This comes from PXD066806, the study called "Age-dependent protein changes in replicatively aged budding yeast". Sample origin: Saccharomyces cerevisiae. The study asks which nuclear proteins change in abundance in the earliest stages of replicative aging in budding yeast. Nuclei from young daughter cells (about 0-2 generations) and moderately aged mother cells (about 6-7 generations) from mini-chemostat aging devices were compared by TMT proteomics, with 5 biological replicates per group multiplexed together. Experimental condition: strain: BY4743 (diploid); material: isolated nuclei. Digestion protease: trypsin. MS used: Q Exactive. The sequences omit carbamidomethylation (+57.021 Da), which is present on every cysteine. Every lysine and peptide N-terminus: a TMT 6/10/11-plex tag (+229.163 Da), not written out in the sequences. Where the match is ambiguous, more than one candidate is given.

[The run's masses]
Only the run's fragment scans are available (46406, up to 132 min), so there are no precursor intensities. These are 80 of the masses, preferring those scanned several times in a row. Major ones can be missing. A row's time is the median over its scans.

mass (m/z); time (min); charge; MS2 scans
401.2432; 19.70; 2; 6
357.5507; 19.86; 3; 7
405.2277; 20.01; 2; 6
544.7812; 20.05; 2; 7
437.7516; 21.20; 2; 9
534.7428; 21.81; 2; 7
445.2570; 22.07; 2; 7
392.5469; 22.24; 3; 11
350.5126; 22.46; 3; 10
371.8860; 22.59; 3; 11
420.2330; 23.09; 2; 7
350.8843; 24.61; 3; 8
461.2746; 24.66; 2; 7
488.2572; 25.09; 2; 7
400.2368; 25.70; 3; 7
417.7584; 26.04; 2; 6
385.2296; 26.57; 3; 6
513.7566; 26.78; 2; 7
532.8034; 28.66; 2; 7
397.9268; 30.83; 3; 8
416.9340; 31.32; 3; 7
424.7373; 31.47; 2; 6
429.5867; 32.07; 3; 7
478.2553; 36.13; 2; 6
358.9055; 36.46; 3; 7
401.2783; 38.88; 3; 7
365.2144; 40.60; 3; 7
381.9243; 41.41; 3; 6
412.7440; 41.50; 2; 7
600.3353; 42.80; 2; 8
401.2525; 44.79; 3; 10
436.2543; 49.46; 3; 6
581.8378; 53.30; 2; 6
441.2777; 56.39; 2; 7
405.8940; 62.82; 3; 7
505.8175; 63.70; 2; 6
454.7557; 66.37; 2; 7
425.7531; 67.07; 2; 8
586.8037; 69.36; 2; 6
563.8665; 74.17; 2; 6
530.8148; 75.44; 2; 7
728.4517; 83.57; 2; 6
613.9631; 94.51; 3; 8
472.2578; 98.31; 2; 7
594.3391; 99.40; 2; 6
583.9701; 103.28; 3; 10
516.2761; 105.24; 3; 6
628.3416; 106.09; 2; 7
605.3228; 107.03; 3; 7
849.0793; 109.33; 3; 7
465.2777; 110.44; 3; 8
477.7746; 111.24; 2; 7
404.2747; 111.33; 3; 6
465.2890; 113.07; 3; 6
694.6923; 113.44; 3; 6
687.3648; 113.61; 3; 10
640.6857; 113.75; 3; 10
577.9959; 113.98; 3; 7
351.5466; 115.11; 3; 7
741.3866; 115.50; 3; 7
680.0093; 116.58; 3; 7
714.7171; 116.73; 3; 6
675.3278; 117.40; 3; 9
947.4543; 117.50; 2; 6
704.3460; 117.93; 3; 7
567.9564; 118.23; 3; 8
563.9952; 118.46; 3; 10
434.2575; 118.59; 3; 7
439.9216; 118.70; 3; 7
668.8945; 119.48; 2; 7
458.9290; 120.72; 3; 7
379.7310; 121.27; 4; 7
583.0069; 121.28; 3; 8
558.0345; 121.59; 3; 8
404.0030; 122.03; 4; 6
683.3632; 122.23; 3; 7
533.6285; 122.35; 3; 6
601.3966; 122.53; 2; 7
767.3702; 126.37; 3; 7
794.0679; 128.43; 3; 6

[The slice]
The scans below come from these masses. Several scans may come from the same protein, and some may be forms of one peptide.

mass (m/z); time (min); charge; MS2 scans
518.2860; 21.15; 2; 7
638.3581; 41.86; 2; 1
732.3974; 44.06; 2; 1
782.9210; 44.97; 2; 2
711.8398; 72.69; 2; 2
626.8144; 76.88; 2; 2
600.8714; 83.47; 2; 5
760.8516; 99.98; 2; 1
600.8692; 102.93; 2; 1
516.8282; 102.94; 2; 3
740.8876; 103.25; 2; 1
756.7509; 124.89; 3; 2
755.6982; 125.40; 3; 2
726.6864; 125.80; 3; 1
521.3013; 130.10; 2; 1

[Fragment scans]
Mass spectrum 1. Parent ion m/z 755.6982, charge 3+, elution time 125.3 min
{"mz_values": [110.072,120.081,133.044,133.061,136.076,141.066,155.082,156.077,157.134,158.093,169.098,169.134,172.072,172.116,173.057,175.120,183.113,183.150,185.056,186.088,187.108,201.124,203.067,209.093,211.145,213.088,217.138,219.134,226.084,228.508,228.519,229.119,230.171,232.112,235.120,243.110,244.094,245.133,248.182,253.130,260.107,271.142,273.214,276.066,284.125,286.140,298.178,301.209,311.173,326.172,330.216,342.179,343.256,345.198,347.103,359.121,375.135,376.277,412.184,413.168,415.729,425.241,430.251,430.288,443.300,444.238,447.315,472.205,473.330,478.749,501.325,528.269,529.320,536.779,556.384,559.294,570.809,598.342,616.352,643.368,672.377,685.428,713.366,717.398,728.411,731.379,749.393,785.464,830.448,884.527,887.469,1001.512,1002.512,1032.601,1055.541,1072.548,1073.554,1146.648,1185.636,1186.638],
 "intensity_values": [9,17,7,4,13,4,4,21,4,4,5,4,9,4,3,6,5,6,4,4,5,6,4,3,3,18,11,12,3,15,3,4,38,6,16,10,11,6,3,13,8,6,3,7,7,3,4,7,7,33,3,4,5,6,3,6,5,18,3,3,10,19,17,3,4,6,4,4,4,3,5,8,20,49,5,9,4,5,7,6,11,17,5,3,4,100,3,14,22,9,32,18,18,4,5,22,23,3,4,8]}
Leading candidate: AEVSDVGNAILDGADCVMLS
Probability: 99%
Lower-ranked matches: none found
Fragment matches:
ion	m/z
b(5)+	731.379
tag ion	230.171
b(7)+	887.469
b(9)+ M+1	1073.554
b(9)+	1072.548
b(6)+	830.448
b(3)+	529.320
b(8)+ M+1	1002.512
b(8)+	1001.512
b(2)+	430.251
y(2)+	219.134
internal-DGA	244.094
internal-GNA	243.110
b(1)+	301.209
imm(C(cam))	133.044
b(4)+	616.352
internal-DGAD	359.121
y(2)-H2O+	201.124
internal-VGN	271.142
internal-DCV	375.135
a(3)+	501.325
b(5)-H2O+	713.366
b(4)-H2O+	598.342
b(10)+	1185.636
internal-VGNA	342.179
internal-LDG	286.140
internal-ADC	347.103
a(1)+	273.214

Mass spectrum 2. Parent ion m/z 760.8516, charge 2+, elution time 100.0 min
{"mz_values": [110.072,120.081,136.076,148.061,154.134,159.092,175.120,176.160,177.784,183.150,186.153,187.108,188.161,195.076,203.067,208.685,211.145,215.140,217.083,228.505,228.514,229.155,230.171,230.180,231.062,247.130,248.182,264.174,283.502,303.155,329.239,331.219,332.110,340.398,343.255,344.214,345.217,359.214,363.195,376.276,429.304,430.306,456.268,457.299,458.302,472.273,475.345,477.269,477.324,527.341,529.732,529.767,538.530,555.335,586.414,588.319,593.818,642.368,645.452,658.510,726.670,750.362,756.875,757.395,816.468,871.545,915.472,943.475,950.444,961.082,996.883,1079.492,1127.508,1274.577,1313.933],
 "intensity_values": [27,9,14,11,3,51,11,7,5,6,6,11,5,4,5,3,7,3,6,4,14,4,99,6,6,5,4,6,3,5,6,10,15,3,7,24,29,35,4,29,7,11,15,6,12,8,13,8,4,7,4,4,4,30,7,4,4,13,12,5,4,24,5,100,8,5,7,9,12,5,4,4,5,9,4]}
Leading candidate: EPVSDWTDDVE
Probability: 99%
Lower-ranked matches: none found
Fragment matches:
ion	m/z
b(5)+	757.395
tag ion	230.171
imm(W)	159.092
b(1)+	359.214
b(3)+	555.335
internal-TDD	332.110
b(2)+	456.268
b(4)+	642.368
y(1)+	148.061
a(1)+	331.219
b(9)+	1274.577
b(6)+	943.475
a(3)+	527.341
y(2)+	247.130

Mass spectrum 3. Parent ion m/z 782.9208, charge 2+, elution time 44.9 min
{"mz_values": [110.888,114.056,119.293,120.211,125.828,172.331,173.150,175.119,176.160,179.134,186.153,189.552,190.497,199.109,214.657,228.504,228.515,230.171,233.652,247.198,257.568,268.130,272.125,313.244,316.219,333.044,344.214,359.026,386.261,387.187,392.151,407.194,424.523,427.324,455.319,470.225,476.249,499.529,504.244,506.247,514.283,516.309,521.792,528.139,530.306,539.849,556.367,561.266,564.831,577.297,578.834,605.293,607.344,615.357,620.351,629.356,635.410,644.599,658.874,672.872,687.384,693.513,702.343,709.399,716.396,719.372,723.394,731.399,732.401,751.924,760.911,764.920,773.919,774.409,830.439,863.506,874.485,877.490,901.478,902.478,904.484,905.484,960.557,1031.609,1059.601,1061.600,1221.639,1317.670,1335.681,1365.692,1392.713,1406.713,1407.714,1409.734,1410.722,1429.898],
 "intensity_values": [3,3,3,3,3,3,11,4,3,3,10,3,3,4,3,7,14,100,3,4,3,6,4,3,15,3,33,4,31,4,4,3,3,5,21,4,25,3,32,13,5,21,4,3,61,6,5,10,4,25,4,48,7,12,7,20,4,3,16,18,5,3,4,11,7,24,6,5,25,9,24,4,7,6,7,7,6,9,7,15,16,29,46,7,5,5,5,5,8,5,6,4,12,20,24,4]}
Leading candidate: NCTPKPTSTT
Probability: 99%
Lower-ranked matches: none found
Fragment matches:
ion	m/z
tag ion	230.171
b(5)++	530.306
b(3)+	605.293
y(7)+	960.557
b(1)+	344.214
b(2)+	504.244
a(2)+	476.249
a(3)+	577.297
b(7)++	629.356
b(8)++	672.872
a(1)+	316.219
y(5)+	506.247
b(7)-H2O++	620.351
internal-CTPK	716.396
y(6)+	863.506
p-H2O++	773.919
a(5)+	1031.609
p-NH3++	774.409
b(9)++	723.394
y(8)+	1061.600
b(5)+	1059.601
y(9)+	1221.639
internal-TPK	556.367
internal-PTST	387.187
b(5)-NH3++	521.792
b(6)++	578.834
b(4)+	702.343

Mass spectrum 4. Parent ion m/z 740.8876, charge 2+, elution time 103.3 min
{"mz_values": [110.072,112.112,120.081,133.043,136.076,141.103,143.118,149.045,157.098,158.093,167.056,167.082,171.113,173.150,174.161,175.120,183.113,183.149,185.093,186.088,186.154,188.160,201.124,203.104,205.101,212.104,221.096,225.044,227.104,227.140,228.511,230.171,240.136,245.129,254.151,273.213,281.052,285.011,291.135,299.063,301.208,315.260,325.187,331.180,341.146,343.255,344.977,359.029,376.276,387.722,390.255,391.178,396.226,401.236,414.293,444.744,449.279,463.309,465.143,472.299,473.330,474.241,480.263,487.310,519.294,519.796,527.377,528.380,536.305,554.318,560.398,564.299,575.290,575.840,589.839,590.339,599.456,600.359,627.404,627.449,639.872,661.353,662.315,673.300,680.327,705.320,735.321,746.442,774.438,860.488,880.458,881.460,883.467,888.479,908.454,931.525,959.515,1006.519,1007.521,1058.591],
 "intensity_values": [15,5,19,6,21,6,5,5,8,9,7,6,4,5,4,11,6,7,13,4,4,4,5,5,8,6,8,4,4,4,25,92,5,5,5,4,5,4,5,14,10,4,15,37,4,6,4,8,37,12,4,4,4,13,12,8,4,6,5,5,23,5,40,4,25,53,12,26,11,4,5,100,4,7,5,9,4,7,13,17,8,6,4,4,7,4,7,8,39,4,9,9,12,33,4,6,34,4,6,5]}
Leading candidate: GNYPINAVTTMA
Probability: 99%
Lower-ranked matches: none found
Fragment matches:
ion	m/z
b(3)+	564.299
tag ion	230.171
b(5)+	774.438
b(7)+	959.515
b(6)+	888.479
imm(Y)	136.076
internal-PIN	325.187
b(2)+	401.236
a(3)+	536.305
a(5)+	746.442
y(2)+	221.096
a(7)+	931.525
b(4)+	661.353
b(8)+	1058.591
internal-PINA	396.226
y(6)-H2O+	575.290
a(6)+	860.488

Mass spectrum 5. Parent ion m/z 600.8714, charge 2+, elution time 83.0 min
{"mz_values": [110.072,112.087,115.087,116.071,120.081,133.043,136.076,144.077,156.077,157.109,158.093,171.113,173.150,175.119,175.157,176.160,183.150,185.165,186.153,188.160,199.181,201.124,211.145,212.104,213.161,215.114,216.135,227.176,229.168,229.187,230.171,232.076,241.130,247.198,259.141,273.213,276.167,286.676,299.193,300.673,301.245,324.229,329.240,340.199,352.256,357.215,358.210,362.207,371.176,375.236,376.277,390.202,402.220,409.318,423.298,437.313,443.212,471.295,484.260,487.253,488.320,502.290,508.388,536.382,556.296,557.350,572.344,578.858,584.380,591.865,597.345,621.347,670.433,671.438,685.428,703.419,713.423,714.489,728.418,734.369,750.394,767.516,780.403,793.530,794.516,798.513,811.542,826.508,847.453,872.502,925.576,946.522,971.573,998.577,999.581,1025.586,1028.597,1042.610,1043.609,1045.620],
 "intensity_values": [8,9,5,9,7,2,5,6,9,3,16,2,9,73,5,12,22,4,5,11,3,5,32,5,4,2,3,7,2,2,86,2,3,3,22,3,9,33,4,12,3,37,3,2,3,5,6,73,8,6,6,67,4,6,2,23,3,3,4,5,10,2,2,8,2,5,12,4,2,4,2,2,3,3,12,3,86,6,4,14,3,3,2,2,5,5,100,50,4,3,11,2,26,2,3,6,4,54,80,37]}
Leading candidate: CPIILVTR
Probability: 99%
Lower-ranked matches: none found
Fragment matches:
ion	m/z
y(7)+	811.542
b(4)+	713.423
tag ion	230.171
a(1)+	362.207
y(1)+	175.119
b(1)+	390.202
b(5)+	826.508
internal-PII	324.229
internal-PI	211.145
internal-PIIL	437.313
y(2)-NH3+	259.141
internal-PI-CO	183.150
y(1)-NH3+	158.093
a(3)+	572.344
a(4)+	685.428
b(6)+	925.576
y(4)+	488.320
imm(R-NH3)	112.087
y(2)+	276.167
internal-PIILV	536.382
internal-II	227.176
y(3)-NH3+	358.210
y(3)+	375.236
y(6)+	714.489
a(5)+	798.513
y(7)-NH3+	794.516
internal-VT	201.124
b(2)+	487.253
p-H2O++	591.865
internal-LV-CO	185.165
internal-LV	213.161
y(4)-NH3+	471.295
y(1)-H2O+	157.109
internal-II-CO	199.181
imm(C(cam))	133.043
y(7)-H2O+	793.530
y(5)-NH3+	584.380

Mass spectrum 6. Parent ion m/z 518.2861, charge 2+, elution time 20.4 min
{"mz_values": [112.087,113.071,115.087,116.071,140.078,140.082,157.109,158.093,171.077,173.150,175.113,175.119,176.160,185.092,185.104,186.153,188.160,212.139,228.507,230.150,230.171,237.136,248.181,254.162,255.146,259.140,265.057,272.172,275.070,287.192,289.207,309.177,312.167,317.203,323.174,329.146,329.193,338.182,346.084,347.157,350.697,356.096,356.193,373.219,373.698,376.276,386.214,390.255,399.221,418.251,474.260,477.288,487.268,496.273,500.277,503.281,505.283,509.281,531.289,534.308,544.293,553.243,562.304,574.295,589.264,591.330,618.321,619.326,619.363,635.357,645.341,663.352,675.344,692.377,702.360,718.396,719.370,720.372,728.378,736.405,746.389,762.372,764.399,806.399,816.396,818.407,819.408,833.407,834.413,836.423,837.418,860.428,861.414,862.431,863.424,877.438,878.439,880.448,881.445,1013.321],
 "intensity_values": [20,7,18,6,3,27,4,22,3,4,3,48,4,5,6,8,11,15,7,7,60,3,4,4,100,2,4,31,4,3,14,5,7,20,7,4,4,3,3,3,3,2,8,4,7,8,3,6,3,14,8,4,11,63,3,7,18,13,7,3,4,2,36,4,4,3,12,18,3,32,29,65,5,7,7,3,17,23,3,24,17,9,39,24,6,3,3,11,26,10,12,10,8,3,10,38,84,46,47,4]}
Leading candidate: STSGTTPR
Probability: 99%
Lower-ranked matches: none found
Fragment matches:
ion	m/z
y(2)-NH3+	255.146
b(5)+	663.352
tag ion	230.171
y(1)+	175.119
b(6)+	764.399
b(4)+	562.304
a(5)+	635.357
y(2)+	272.172
b(5)-H2O+	645.341
a(6)+	736.405
y(1)-NH3+	158.093
imm(R-NH3)	112.087
b(1)+	317.203
b(3)+	505.283
y(7)+	719.370
b(6)-H2O+	746.389
b(2)+	418.251
a(1)+	289.207
p-H2O++	509.281
y(6)+	618.321
b(3)-H2O+	487.268
y(3)-NH3+	356.193
y(5)+	531.289
a(2)+	390.255
a(3)+	477.288
y(1)-H2O+	157.109
b(4)-H2O+	544.293
y(2)-H2O+	254.162
y(3)+	373.219
a(4)+	534.308
internal-TSGT	347.157

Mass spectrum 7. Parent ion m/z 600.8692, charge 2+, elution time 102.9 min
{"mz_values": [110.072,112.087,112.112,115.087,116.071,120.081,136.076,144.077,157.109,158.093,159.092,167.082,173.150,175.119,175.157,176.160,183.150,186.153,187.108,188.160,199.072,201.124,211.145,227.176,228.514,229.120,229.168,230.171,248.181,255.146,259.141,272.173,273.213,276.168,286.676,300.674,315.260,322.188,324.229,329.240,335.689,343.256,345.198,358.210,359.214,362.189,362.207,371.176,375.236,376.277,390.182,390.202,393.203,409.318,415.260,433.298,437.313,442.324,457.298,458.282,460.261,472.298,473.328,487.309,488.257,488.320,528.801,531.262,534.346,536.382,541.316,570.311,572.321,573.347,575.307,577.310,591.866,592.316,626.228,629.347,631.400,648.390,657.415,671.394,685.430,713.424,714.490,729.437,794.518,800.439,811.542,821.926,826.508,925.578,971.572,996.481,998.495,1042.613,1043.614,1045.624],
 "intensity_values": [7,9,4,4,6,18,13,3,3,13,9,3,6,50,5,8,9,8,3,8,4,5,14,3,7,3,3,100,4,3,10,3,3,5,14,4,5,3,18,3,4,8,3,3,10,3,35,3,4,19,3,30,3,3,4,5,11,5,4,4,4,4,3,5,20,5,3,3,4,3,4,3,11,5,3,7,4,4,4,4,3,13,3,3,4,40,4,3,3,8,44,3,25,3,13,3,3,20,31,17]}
The same precursor as scan 5, but 20 min later. Recurring here: scan 5's b(5)+, b(6)+, y(1)+, y(2)+, y(3)+, y(4)+, y(6)+ and y(7)+.
Leading candidate: CPIILVTR
Probability: 99%
Lower-ranked matches: none found
Fragment matches:
ion	m/z
tag ion	230.171
y(1)+	175.119
y(7)+	811.542
b(4)+	713.424
a(1)+	362.207
b(1)+	390.202
b(5)+	826.508
internal-PII	324.229
y(1)-NH3+	158.093
internal-PIIL	437.313
y(2)-NH3+	259.141
imm(R-NH3)	112.087
y(2)+	276.168
y(4)+	488.320
y(3)+	375.236
y(6)+	714.490
a(4)+	685.430
p-H2O++	591.866
y(3)-NH3+	358.210
b(6)+	925.578
y(1)-H2O+	157.109
internal-PIILV	536.382
y(7)-NH3+	794.518

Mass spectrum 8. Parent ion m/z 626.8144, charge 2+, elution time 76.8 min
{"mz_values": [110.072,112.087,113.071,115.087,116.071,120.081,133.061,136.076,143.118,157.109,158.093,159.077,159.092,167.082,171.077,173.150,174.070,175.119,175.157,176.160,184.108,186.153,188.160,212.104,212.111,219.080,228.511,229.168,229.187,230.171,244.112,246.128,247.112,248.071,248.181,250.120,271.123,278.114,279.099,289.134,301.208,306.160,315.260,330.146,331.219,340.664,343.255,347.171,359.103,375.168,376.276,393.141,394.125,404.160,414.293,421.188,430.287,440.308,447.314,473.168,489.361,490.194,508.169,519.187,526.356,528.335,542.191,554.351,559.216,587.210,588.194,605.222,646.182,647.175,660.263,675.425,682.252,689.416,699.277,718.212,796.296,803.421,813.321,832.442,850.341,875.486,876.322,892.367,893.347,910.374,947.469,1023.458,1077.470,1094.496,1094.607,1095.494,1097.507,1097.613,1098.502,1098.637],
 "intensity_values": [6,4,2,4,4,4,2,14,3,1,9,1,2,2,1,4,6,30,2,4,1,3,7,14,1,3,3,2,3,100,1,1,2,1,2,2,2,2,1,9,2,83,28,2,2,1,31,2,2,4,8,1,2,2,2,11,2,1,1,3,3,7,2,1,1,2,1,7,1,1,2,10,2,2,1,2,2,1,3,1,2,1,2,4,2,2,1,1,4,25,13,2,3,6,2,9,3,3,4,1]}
Leading candidate: LPNYDDMR
Probability: 99%
Lower-ranked matches: none found
Fragment matches:
ion	m/z
tag ion	230.171
y(2)+	306.160
b(1)+	343.255
y(1)+	175.119
a(1)+	315.260
y(7)+	910.374
internal-PN	212.104
imm(Y)	136.076
b(6)+	947.469
y(3)+	421.188
internal-PNYDD	605.222
y(1)-NH3+	158.093
y(2)-NH3+	289.134
internal-PNYD	490.194
b(3)+	554.351
b(5)+	832.442
imm(R-NH3)	112.087
y(7)-NH3+	893.347
internal-PNY	375.168
y(5)+	699.277
y(6)-NH3+	796.296
y(6)+	813.321
internal-YDD	394.125
y(3)-NH3+	404.160
internal-NYDD	508.169
y(5)-NH3+	682.252
internal-NY	278.114
internal-NY-CO	250.120
b(2)+	440.308
internal-PN-CO	184.108
internal-NYD	393.141
y(4)-NH3+	519.187
y(1)-H2O+	157.109
a(3)+	526.356
y(7)-H2O+	892.367
internal-YD	279.099

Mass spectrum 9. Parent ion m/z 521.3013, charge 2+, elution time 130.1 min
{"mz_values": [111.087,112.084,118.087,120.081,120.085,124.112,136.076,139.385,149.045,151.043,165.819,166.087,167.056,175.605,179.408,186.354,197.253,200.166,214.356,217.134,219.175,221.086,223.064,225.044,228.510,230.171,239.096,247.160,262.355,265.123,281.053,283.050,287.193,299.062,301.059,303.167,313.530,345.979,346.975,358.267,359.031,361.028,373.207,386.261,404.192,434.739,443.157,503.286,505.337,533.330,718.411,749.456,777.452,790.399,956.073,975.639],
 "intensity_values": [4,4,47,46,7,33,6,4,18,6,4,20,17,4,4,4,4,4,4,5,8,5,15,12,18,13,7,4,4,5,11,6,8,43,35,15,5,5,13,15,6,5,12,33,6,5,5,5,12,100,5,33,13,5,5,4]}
Leading candidate: GVFPFVF
Probability: 90%
Lower-ranked matches: none found
Fragment matches:
ion	m/z
b(3)+	533.330
imm(F)	120.081
b(2)+	386.261
a(5)+	749.456
y(1)+	166.087
a(2)+	358.267
b(5)+	777.452
tag ion	230.171
a(3)+	505.337
b(1)+	287.193

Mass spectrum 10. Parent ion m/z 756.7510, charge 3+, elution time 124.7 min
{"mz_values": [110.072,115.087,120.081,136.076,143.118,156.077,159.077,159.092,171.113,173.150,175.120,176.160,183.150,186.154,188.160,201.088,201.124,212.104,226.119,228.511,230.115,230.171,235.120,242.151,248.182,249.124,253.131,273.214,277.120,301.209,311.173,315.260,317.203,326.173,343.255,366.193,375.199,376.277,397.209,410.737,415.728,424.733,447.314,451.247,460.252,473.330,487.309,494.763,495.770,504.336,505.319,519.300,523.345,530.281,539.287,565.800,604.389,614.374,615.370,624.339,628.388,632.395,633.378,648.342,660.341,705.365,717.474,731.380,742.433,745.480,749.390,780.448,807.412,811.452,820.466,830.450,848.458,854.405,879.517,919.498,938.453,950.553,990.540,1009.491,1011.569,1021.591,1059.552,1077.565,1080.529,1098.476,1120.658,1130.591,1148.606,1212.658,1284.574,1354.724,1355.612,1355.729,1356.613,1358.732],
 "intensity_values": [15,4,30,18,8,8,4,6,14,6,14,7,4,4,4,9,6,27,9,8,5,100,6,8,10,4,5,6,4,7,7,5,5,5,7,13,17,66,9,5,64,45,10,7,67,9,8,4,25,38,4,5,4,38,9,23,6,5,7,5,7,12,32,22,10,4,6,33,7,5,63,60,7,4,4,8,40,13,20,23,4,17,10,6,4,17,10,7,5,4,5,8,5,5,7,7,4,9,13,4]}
Leading candidate: STTETVAASAVAAVFEQK
Probability: 99%
Lower-ranked matches: none found
Fragment matches:
ion	m/z
tag ion	230.171
y(1)+	376.277
b(5)+	749.390
y(4)+	780.448
b(6)+	848.458
y(2)+	504.336
b(5)-H2O+	731.380
y(3)+	633.378
imm(F)	120.081
internal-AAS-H2O	212.104
b(7)+	919.498
b(4)+	648.342
y(5)+	879.517
y(6)+	950.553
y(7)+	1021.591
b(8)+	990.540
b(9)-H2O+	1059.552
internal-VAA	242.151
b(6)-H2O+	830.450
y(2)-NH3+	487.309
b(10)-H2O+	1130.591
y(3)-H2O+	615.370
b(9)+	1077.565
b(1)+	317.203
b(10)+	1148.606
internal-AAS	230.115
y(8)+	1120.658
b(3)+	519.300
a(6)+	820.466

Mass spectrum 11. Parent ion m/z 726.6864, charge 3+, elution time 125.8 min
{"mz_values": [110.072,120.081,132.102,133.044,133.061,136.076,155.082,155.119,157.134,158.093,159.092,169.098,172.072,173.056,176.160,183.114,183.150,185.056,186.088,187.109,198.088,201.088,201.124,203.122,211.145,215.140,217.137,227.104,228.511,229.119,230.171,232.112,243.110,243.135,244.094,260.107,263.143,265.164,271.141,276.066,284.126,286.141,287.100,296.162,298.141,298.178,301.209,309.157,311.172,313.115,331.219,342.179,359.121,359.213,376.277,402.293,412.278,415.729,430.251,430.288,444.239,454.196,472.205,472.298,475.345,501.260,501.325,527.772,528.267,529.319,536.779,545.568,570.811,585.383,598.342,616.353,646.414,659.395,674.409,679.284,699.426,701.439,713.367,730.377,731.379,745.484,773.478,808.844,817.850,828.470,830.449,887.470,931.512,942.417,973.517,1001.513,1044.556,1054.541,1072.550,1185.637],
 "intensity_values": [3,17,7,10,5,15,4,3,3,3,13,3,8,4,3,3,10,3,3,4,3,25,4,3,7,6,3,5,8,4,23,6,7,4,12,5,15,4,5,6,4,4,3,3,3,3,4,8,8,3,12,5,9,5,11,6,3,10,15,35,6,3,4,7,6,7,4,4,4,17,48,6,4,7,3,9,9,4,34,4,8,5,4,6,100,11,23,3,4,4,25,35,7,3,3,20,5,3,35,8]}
Against scan 1, this peptide measures about 87.04 Da lighter. The peaks in common include that scan's b(3)+, b(4)+, b(5)+, b(6)+, b(7)+, b(8)+, b(9)+ and b(10)+. Moved by the same mass: that scan's y(2)+ to 132.102 (y(1)+ here).
Leading candidate: AEVSDVGNAILDGADCVML
Probability: 99%
Lower-ranked matches: none found
Fragment matches:
ion	m/z
b(5)+	731.379
b(7)+	887.470
b(9)+	1072.550
b(6)+	830.449
tag ion	230.171
b(8)+	1001.513
b(3)+	529.319
y(2)+	263.143
b(2)+	430.251
internal-DGA	244.094
imm(C(cam))	133.044
internal-DGAD	359.121
b(4)+	616.353
b(10)+	1185.637
internal-GNA	243.110
y(1)+	132.102
internal-VGN	271.141
a(9)+	1044.556
internal-VGNA	342.179
b(5)-H2O+	713.367
internal-LDG	286.141
a(3)+	501.325
b(1)+	301.209
a(8)+	973.517
b(4)-H2O+	598.342
b(9)-H2O+	1054.541

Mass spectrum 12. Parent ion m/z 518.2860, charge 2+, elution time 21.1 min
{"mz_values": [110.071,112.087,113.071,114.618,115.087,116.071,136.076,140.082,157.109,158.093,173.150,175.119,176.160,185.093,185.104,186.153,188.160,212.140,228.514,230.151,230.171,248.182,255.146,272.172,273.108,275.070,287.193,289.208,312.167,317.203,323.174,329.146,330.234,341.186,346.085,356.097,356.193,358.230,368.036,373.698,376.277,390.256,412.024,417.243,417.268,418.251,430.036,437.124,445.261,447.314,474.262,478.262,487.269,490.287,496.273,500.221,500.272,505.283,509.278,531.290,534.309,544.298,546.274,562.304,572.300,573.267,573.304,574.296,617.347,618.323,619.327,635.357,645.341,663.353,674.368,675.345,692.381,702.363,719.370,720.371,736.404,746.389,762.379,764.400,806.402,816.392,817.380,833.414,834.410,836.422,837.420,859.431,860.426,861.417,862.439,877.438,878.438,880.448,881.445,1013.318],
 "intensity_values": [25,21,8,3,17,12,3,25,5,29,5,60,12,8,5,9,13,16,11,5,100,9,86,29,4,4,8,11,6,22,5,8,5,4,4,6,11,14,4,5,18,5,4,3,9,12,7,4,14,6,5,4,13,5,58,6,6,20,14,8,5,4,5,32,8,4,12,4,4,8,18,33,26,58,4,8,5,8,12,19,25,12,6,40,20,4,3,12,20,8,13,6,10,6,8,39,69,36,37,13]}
The same precursor as scan 6. Shared peaks include scan 6's b(4)+, b(5)+, b(6)+, y(1)+, y(2)+, y(5)+, y(6)+ and y(7)+.
Leading candidate: STSGTTPR
Probability: 99%
Lower-ranked matches: none found
Fragment matches:
ion	m/z
tag ion	230.171
y(2)-NH3+	255.146
y(1)+	175.119
b(5)+	663.353
b(6)+	764.400
a(5)+	635.357
b(4)+	562.304
y(1)-NH3+	158.093
y(2)+	272.172
b(5)-H2O+	645.341
a(6)+	736.404
b(1)+	317.203
imm(R-NH3)	112.087
b(3)+	505.283
p-H2O++	509.278
b(3)-H2O+	487.269
b(6)-H2O+	746.389
b(2)+	418.251
y(7)+	719.370
a(1)+	289.208
y(3)-NH3+	356.193
y(5)+	531.290
y(6)+	618.323
a(2)+	390.256
a(4)+	534.309
y(1)-H2O+	157.109
b(4)-H2O+	544.298

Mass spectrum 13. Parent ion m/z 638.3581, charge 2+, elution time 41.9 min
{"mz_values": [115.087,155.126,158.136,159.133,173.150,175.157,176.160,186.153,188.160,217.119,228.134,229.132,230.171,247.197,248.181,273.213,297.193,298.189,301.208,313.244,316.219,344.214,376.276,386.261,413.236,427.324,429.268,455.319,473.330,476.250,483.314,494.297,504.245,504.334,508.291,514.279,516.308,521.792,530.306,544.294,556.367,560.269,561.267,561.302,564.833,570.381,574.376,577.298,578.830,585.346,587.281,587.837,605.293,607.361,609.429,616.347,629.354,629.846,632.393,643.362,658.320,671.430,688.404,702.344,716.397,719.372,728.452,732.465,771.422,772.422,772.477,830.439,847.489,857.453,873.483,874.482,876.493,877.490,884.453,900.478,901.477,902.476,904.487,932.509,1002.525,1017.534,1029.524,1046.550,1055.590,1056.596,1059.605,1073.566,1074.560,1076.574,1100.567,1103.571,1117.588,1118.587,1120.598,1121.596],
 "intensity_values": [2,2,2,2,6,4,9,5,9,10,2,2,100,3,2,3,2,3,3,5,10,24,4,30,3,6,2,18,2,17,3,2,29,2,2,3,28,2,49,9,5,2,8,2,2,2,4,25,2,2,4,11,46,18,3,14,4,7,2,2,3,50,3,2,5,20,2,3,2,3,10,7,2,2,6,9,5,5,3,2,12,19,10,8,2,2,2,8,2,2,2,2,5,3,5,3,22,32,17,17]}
Against scan 3, this peptide measures about 289.13 Da lighter. The peaks in common include that scan's b(1)+, b(2)+, b(3)+, b(4)+, b(5)+, b(5)++ and b(6)++. Moved by the same mass: that scan's y(5)+ to 217.119 (y(2)+ here), y(6)+ to 574.376 (y(3)+ here), y(7)+ to 671.430 (y(4)+ here), y(8)+ to 772.477 (y(5)+ here), y(9)+ to 932.509 (y(6)+ here).
Leading candidate: NCTPKPT
Probability: 98%
Lower-ranked matches: none found
Fragment matches:
ion	m/z
tag ion	230.171
y(4)+	671.430
b(5)++	530.306
b(3)+	605.293
b(2)+	504.245
a(3)+	577.298
b(1)+	344.214
a(2)+	476.250
y(2)+	217.119
y(5)+	772.477
a(1)+	316.219
y(6)+	932.509
p-NH3++	629.846
internal-CTPK	716.397
y(3)-H2O+	556.367
b(3)-H2O+	587.281
y(3)+	574.376
p-H2O++	629.354
b(5)+	1059.605
b(4)+	702.344
b(5)-NH3++	521.792
b(6)++	578.830

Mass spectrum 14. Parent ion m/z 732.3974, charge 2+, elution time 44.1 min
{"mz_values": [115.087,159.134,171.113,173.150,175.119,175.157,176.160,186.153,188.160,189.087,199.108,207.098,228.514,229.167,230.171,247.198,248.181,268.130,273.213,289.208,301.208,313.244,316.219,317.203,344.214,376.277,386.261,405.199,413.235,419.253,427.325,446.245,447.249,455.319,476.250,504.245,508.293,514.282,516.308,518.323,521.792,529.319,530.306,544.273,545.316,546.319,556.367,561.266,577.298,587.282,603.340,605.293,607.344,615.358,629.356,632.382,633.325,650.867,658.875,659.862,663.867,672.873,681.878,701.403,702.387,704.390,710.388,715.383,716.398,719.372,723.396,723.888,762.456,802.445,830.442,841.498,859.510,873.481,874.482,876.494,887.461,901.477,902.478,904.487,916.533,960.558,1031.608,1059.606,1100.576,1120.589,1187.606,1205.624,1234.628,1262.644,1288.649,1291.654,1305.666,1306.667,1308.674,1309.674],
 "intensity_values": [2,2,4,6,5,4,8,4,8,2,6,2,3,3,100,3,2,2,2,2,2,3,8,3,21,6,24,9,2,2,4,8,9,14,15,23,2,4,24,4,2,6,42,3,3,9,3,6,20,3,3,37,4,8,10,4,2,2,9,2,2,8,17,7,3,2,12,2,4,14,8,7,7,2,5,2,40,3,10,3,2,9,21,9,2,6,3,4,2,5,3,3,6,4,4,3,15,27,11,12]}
Relative to scan 3, the neutral mass is about 101.05 Da lighter. The peaks in common include scan 3's b(1)+, b(2)+, b(3)+, b(5)+, b(5)++, b(7)++ and b(8)++. Shifted by that mass: that scan's y(5)+ to 405.199 (y(4)+ here), y(6)+ to 762.456 (y(5)+ here), y(7)+ to 859.510 (y(6)+ here), y(8)+ to 960.558 (y(7)+ here), y(9)+ to 1120.589 (y(8)+ here).
Leading candidate: NCTPKPTST
Probability: 99%
Lower-ranked matches: none found
Fragment matches:
ion	m/z
tag ion	230.171
b(5)++	530.306
y(6)+	859.510
b(3)+	605.293
b(2)+	504.245
b(1)+	344.214
a(3)+	577.298
a(2)+	476.250
b(7)++	629.356
y(4)+	405.199
p-H2O++	723.396
b(8)++	672.873
a(1)+	316.219
p-NH3++	723.888
y(5)+	762.456
y(7)+	960.558
y(8)+	1120.589
internal-CTPK	716.398
b(5)+	1059.606
a(5)+	1031.608
internal-TPK	556.367
b(3)-H2O+	587.282
b(8)-H2O++	663.867
b(5)-NH3++	521.792
y(6)-H2O+	841.498
y(2)-H2O+	189.087
y(2)+	207.098

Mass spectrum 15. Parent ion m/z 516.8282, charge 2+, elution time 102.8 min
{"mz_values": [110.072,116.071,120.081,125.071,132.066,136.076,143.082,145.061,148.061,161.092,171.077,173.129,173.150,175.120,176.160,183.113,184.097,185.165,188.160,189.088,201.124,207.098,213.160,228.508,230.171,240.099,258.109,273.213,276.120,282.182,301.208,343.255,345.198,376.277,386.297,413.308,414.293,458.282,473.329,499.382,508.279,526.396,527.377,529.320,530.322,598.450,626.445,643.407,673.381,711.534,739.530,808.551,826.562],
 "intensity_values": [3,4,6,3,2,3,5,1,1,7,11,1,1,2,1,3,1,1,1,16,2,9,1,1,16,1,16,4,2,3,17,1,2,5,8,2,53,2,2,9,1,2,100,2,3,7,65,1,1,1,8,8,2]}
Leading candidate: AIIVLSTS
Probability: 98%
Lower-ranked matches: none found
Fragment matches:
ion	m/z
b(3)+	527.377
b(4)+	626.445
b(2)+	414.293
b(1)+	301.208
tag ion	230.171
y(2)-H2O+	189.088
y(2)+	207.098
a(3)+	499.382
b(5)+	739.530
a(2)+	386.297
b(6)-H2O+	808.551
a(4)+	598.450
a(1)+	273.213
internal-LS-H2O	183.113
y(3)-H2O+	276.120
b(6)+	826.562
internal-LS	201.124
a(5)+	711.534
internal-LS-CO	173.129
internal-IV-CO	185.165
internal-IV	213.160

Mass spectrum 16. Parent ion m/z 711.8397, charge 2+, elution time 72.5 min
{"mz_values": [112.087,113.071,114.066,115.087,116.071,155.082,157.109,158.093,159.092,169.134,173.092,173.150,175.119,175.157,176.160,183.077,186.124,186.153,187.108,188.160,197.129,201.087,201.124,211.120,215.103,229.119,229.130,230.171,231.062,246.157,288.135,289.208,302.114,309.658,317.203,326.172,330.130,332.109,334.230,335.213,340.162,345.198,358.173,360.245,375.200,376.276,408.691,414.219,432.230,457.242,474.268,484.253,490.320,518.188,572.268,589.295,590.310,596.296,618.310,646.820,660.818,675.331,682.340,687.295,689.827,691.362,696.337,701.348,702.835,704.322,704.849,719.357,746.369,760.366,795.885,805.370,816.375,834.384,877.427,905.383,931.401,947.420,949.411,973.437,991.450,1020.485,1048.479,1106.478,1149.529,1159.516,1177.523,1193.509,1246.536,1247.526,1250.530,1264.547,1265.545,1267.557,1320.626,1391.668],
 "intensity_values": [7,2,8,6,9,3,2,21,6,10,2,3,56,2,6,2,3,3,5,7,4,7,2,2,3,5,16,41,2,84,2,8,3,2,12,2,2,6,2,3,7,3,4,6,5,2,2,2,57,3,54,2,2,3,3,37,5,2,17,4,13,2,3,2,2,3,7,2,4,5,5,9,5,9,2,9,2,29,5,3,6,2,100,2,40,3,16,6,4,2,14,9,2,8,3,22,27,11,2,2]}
Leading candidate: SDWTDDVEAR
Probability: 99%
Lower-ranked matches: none found
Fragment matches:
ion	m/z
b(6)+	949.411
y(2)+	246.157
b(2)+	432.230
y(1)+	175.119
y(4)+	474.268
tag ion	230.171
y(8)+	991.450
y(5)+	589.295
b(5)+	834.384
y(1)-NH3+	158.093
b(3)+	618.310
b(7)+	1048.479
y(2)-NH3+	229.130
b(8)+	1177.523
b(1)+	317.203
b(4)+	719.357
y(7)+	805.370
a(1)+	289.208
internal-EA	201.087
imm(R-NH3)	112.087
y(9)+	1106.478
internal-TDD	332.109
imm(W)	159.092
b(6)-H2O+	931.401
y(6)+	704.322
internal-DV-CO	187.108
y(3)+	375.200
internal-VE	229.119
a(3)+	590.310
p-H2O++	702.835
a(8)+	1149.529
y(3)-NH3+	358.173
internal-DV	215.103
internal-DWTD	518.188
a(7)+	1020.485
internal-DW	302.114
a(4)+	691.362
y(4)-NH3+	457.242
y(5)-NH3+	572.268
internal-EA-H2O	183.077
b(2)-H2O+	414.219
y(1)-H2O+	157.109
internal-VE-CO	201.124
y(8)-H2O+	973.437
b(4)-H2O+	701.348
b(5)-H2O+	816.375
b(8)-H2O+	1159.516
internal-DDV	330.130
y(6)-NH3+	687.295
internal-WT	288.135
internal-DD	231.062
internal-EA-CO	173.092

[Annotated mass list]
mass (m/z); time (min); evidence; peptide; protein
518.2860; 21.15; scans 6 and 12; STSGTTPR; CDC19
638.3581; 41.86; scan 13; NCTPKPT; CDC19
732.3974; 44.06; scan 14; NCTPKPTST; CDC19
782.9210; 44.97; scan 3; NCTPKPTSTT; CDC19
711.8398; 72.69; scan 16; SDWTDDVEAR; CDC19
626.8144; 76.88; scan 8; LPNYDDMR; CDC19
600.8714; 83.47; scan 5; CPIILVTR; CDC19 (or a close relative)
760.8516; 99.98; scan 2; EPVSDWTDDVE; CDC19
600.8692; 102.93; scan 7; CPIILVTR; CDC19 (or a close relative)
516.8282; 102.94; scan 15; AIIVLSTS; CDC19
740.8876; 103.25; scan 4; GNYPINAVTTMA; CDC19
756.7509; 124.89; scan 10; STTETVAASAVAAVFEQK; CDC19
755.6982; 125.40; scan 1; AEVSDVGNAILDGADCVMLS; CDC19
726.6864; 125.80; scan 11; AEVSDVGNAILDGADCVML; CDC19
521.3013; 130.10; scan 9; GVFPFVF; CDC19

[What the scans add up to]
- Scans 1, 2, 3, 4, 5, 6, 7, 8, 9, 10, 11, 12, 13, 14, 15 and 16: 14 peptides of Pyruvate kinase 1 (CDC19, P00549). These scans cover residues 313-332, 338-349, 362-394, 397-409, 418-425, 438-444 and 447-459 of its 500 residues. 1 of the peptides could also come from a close relative.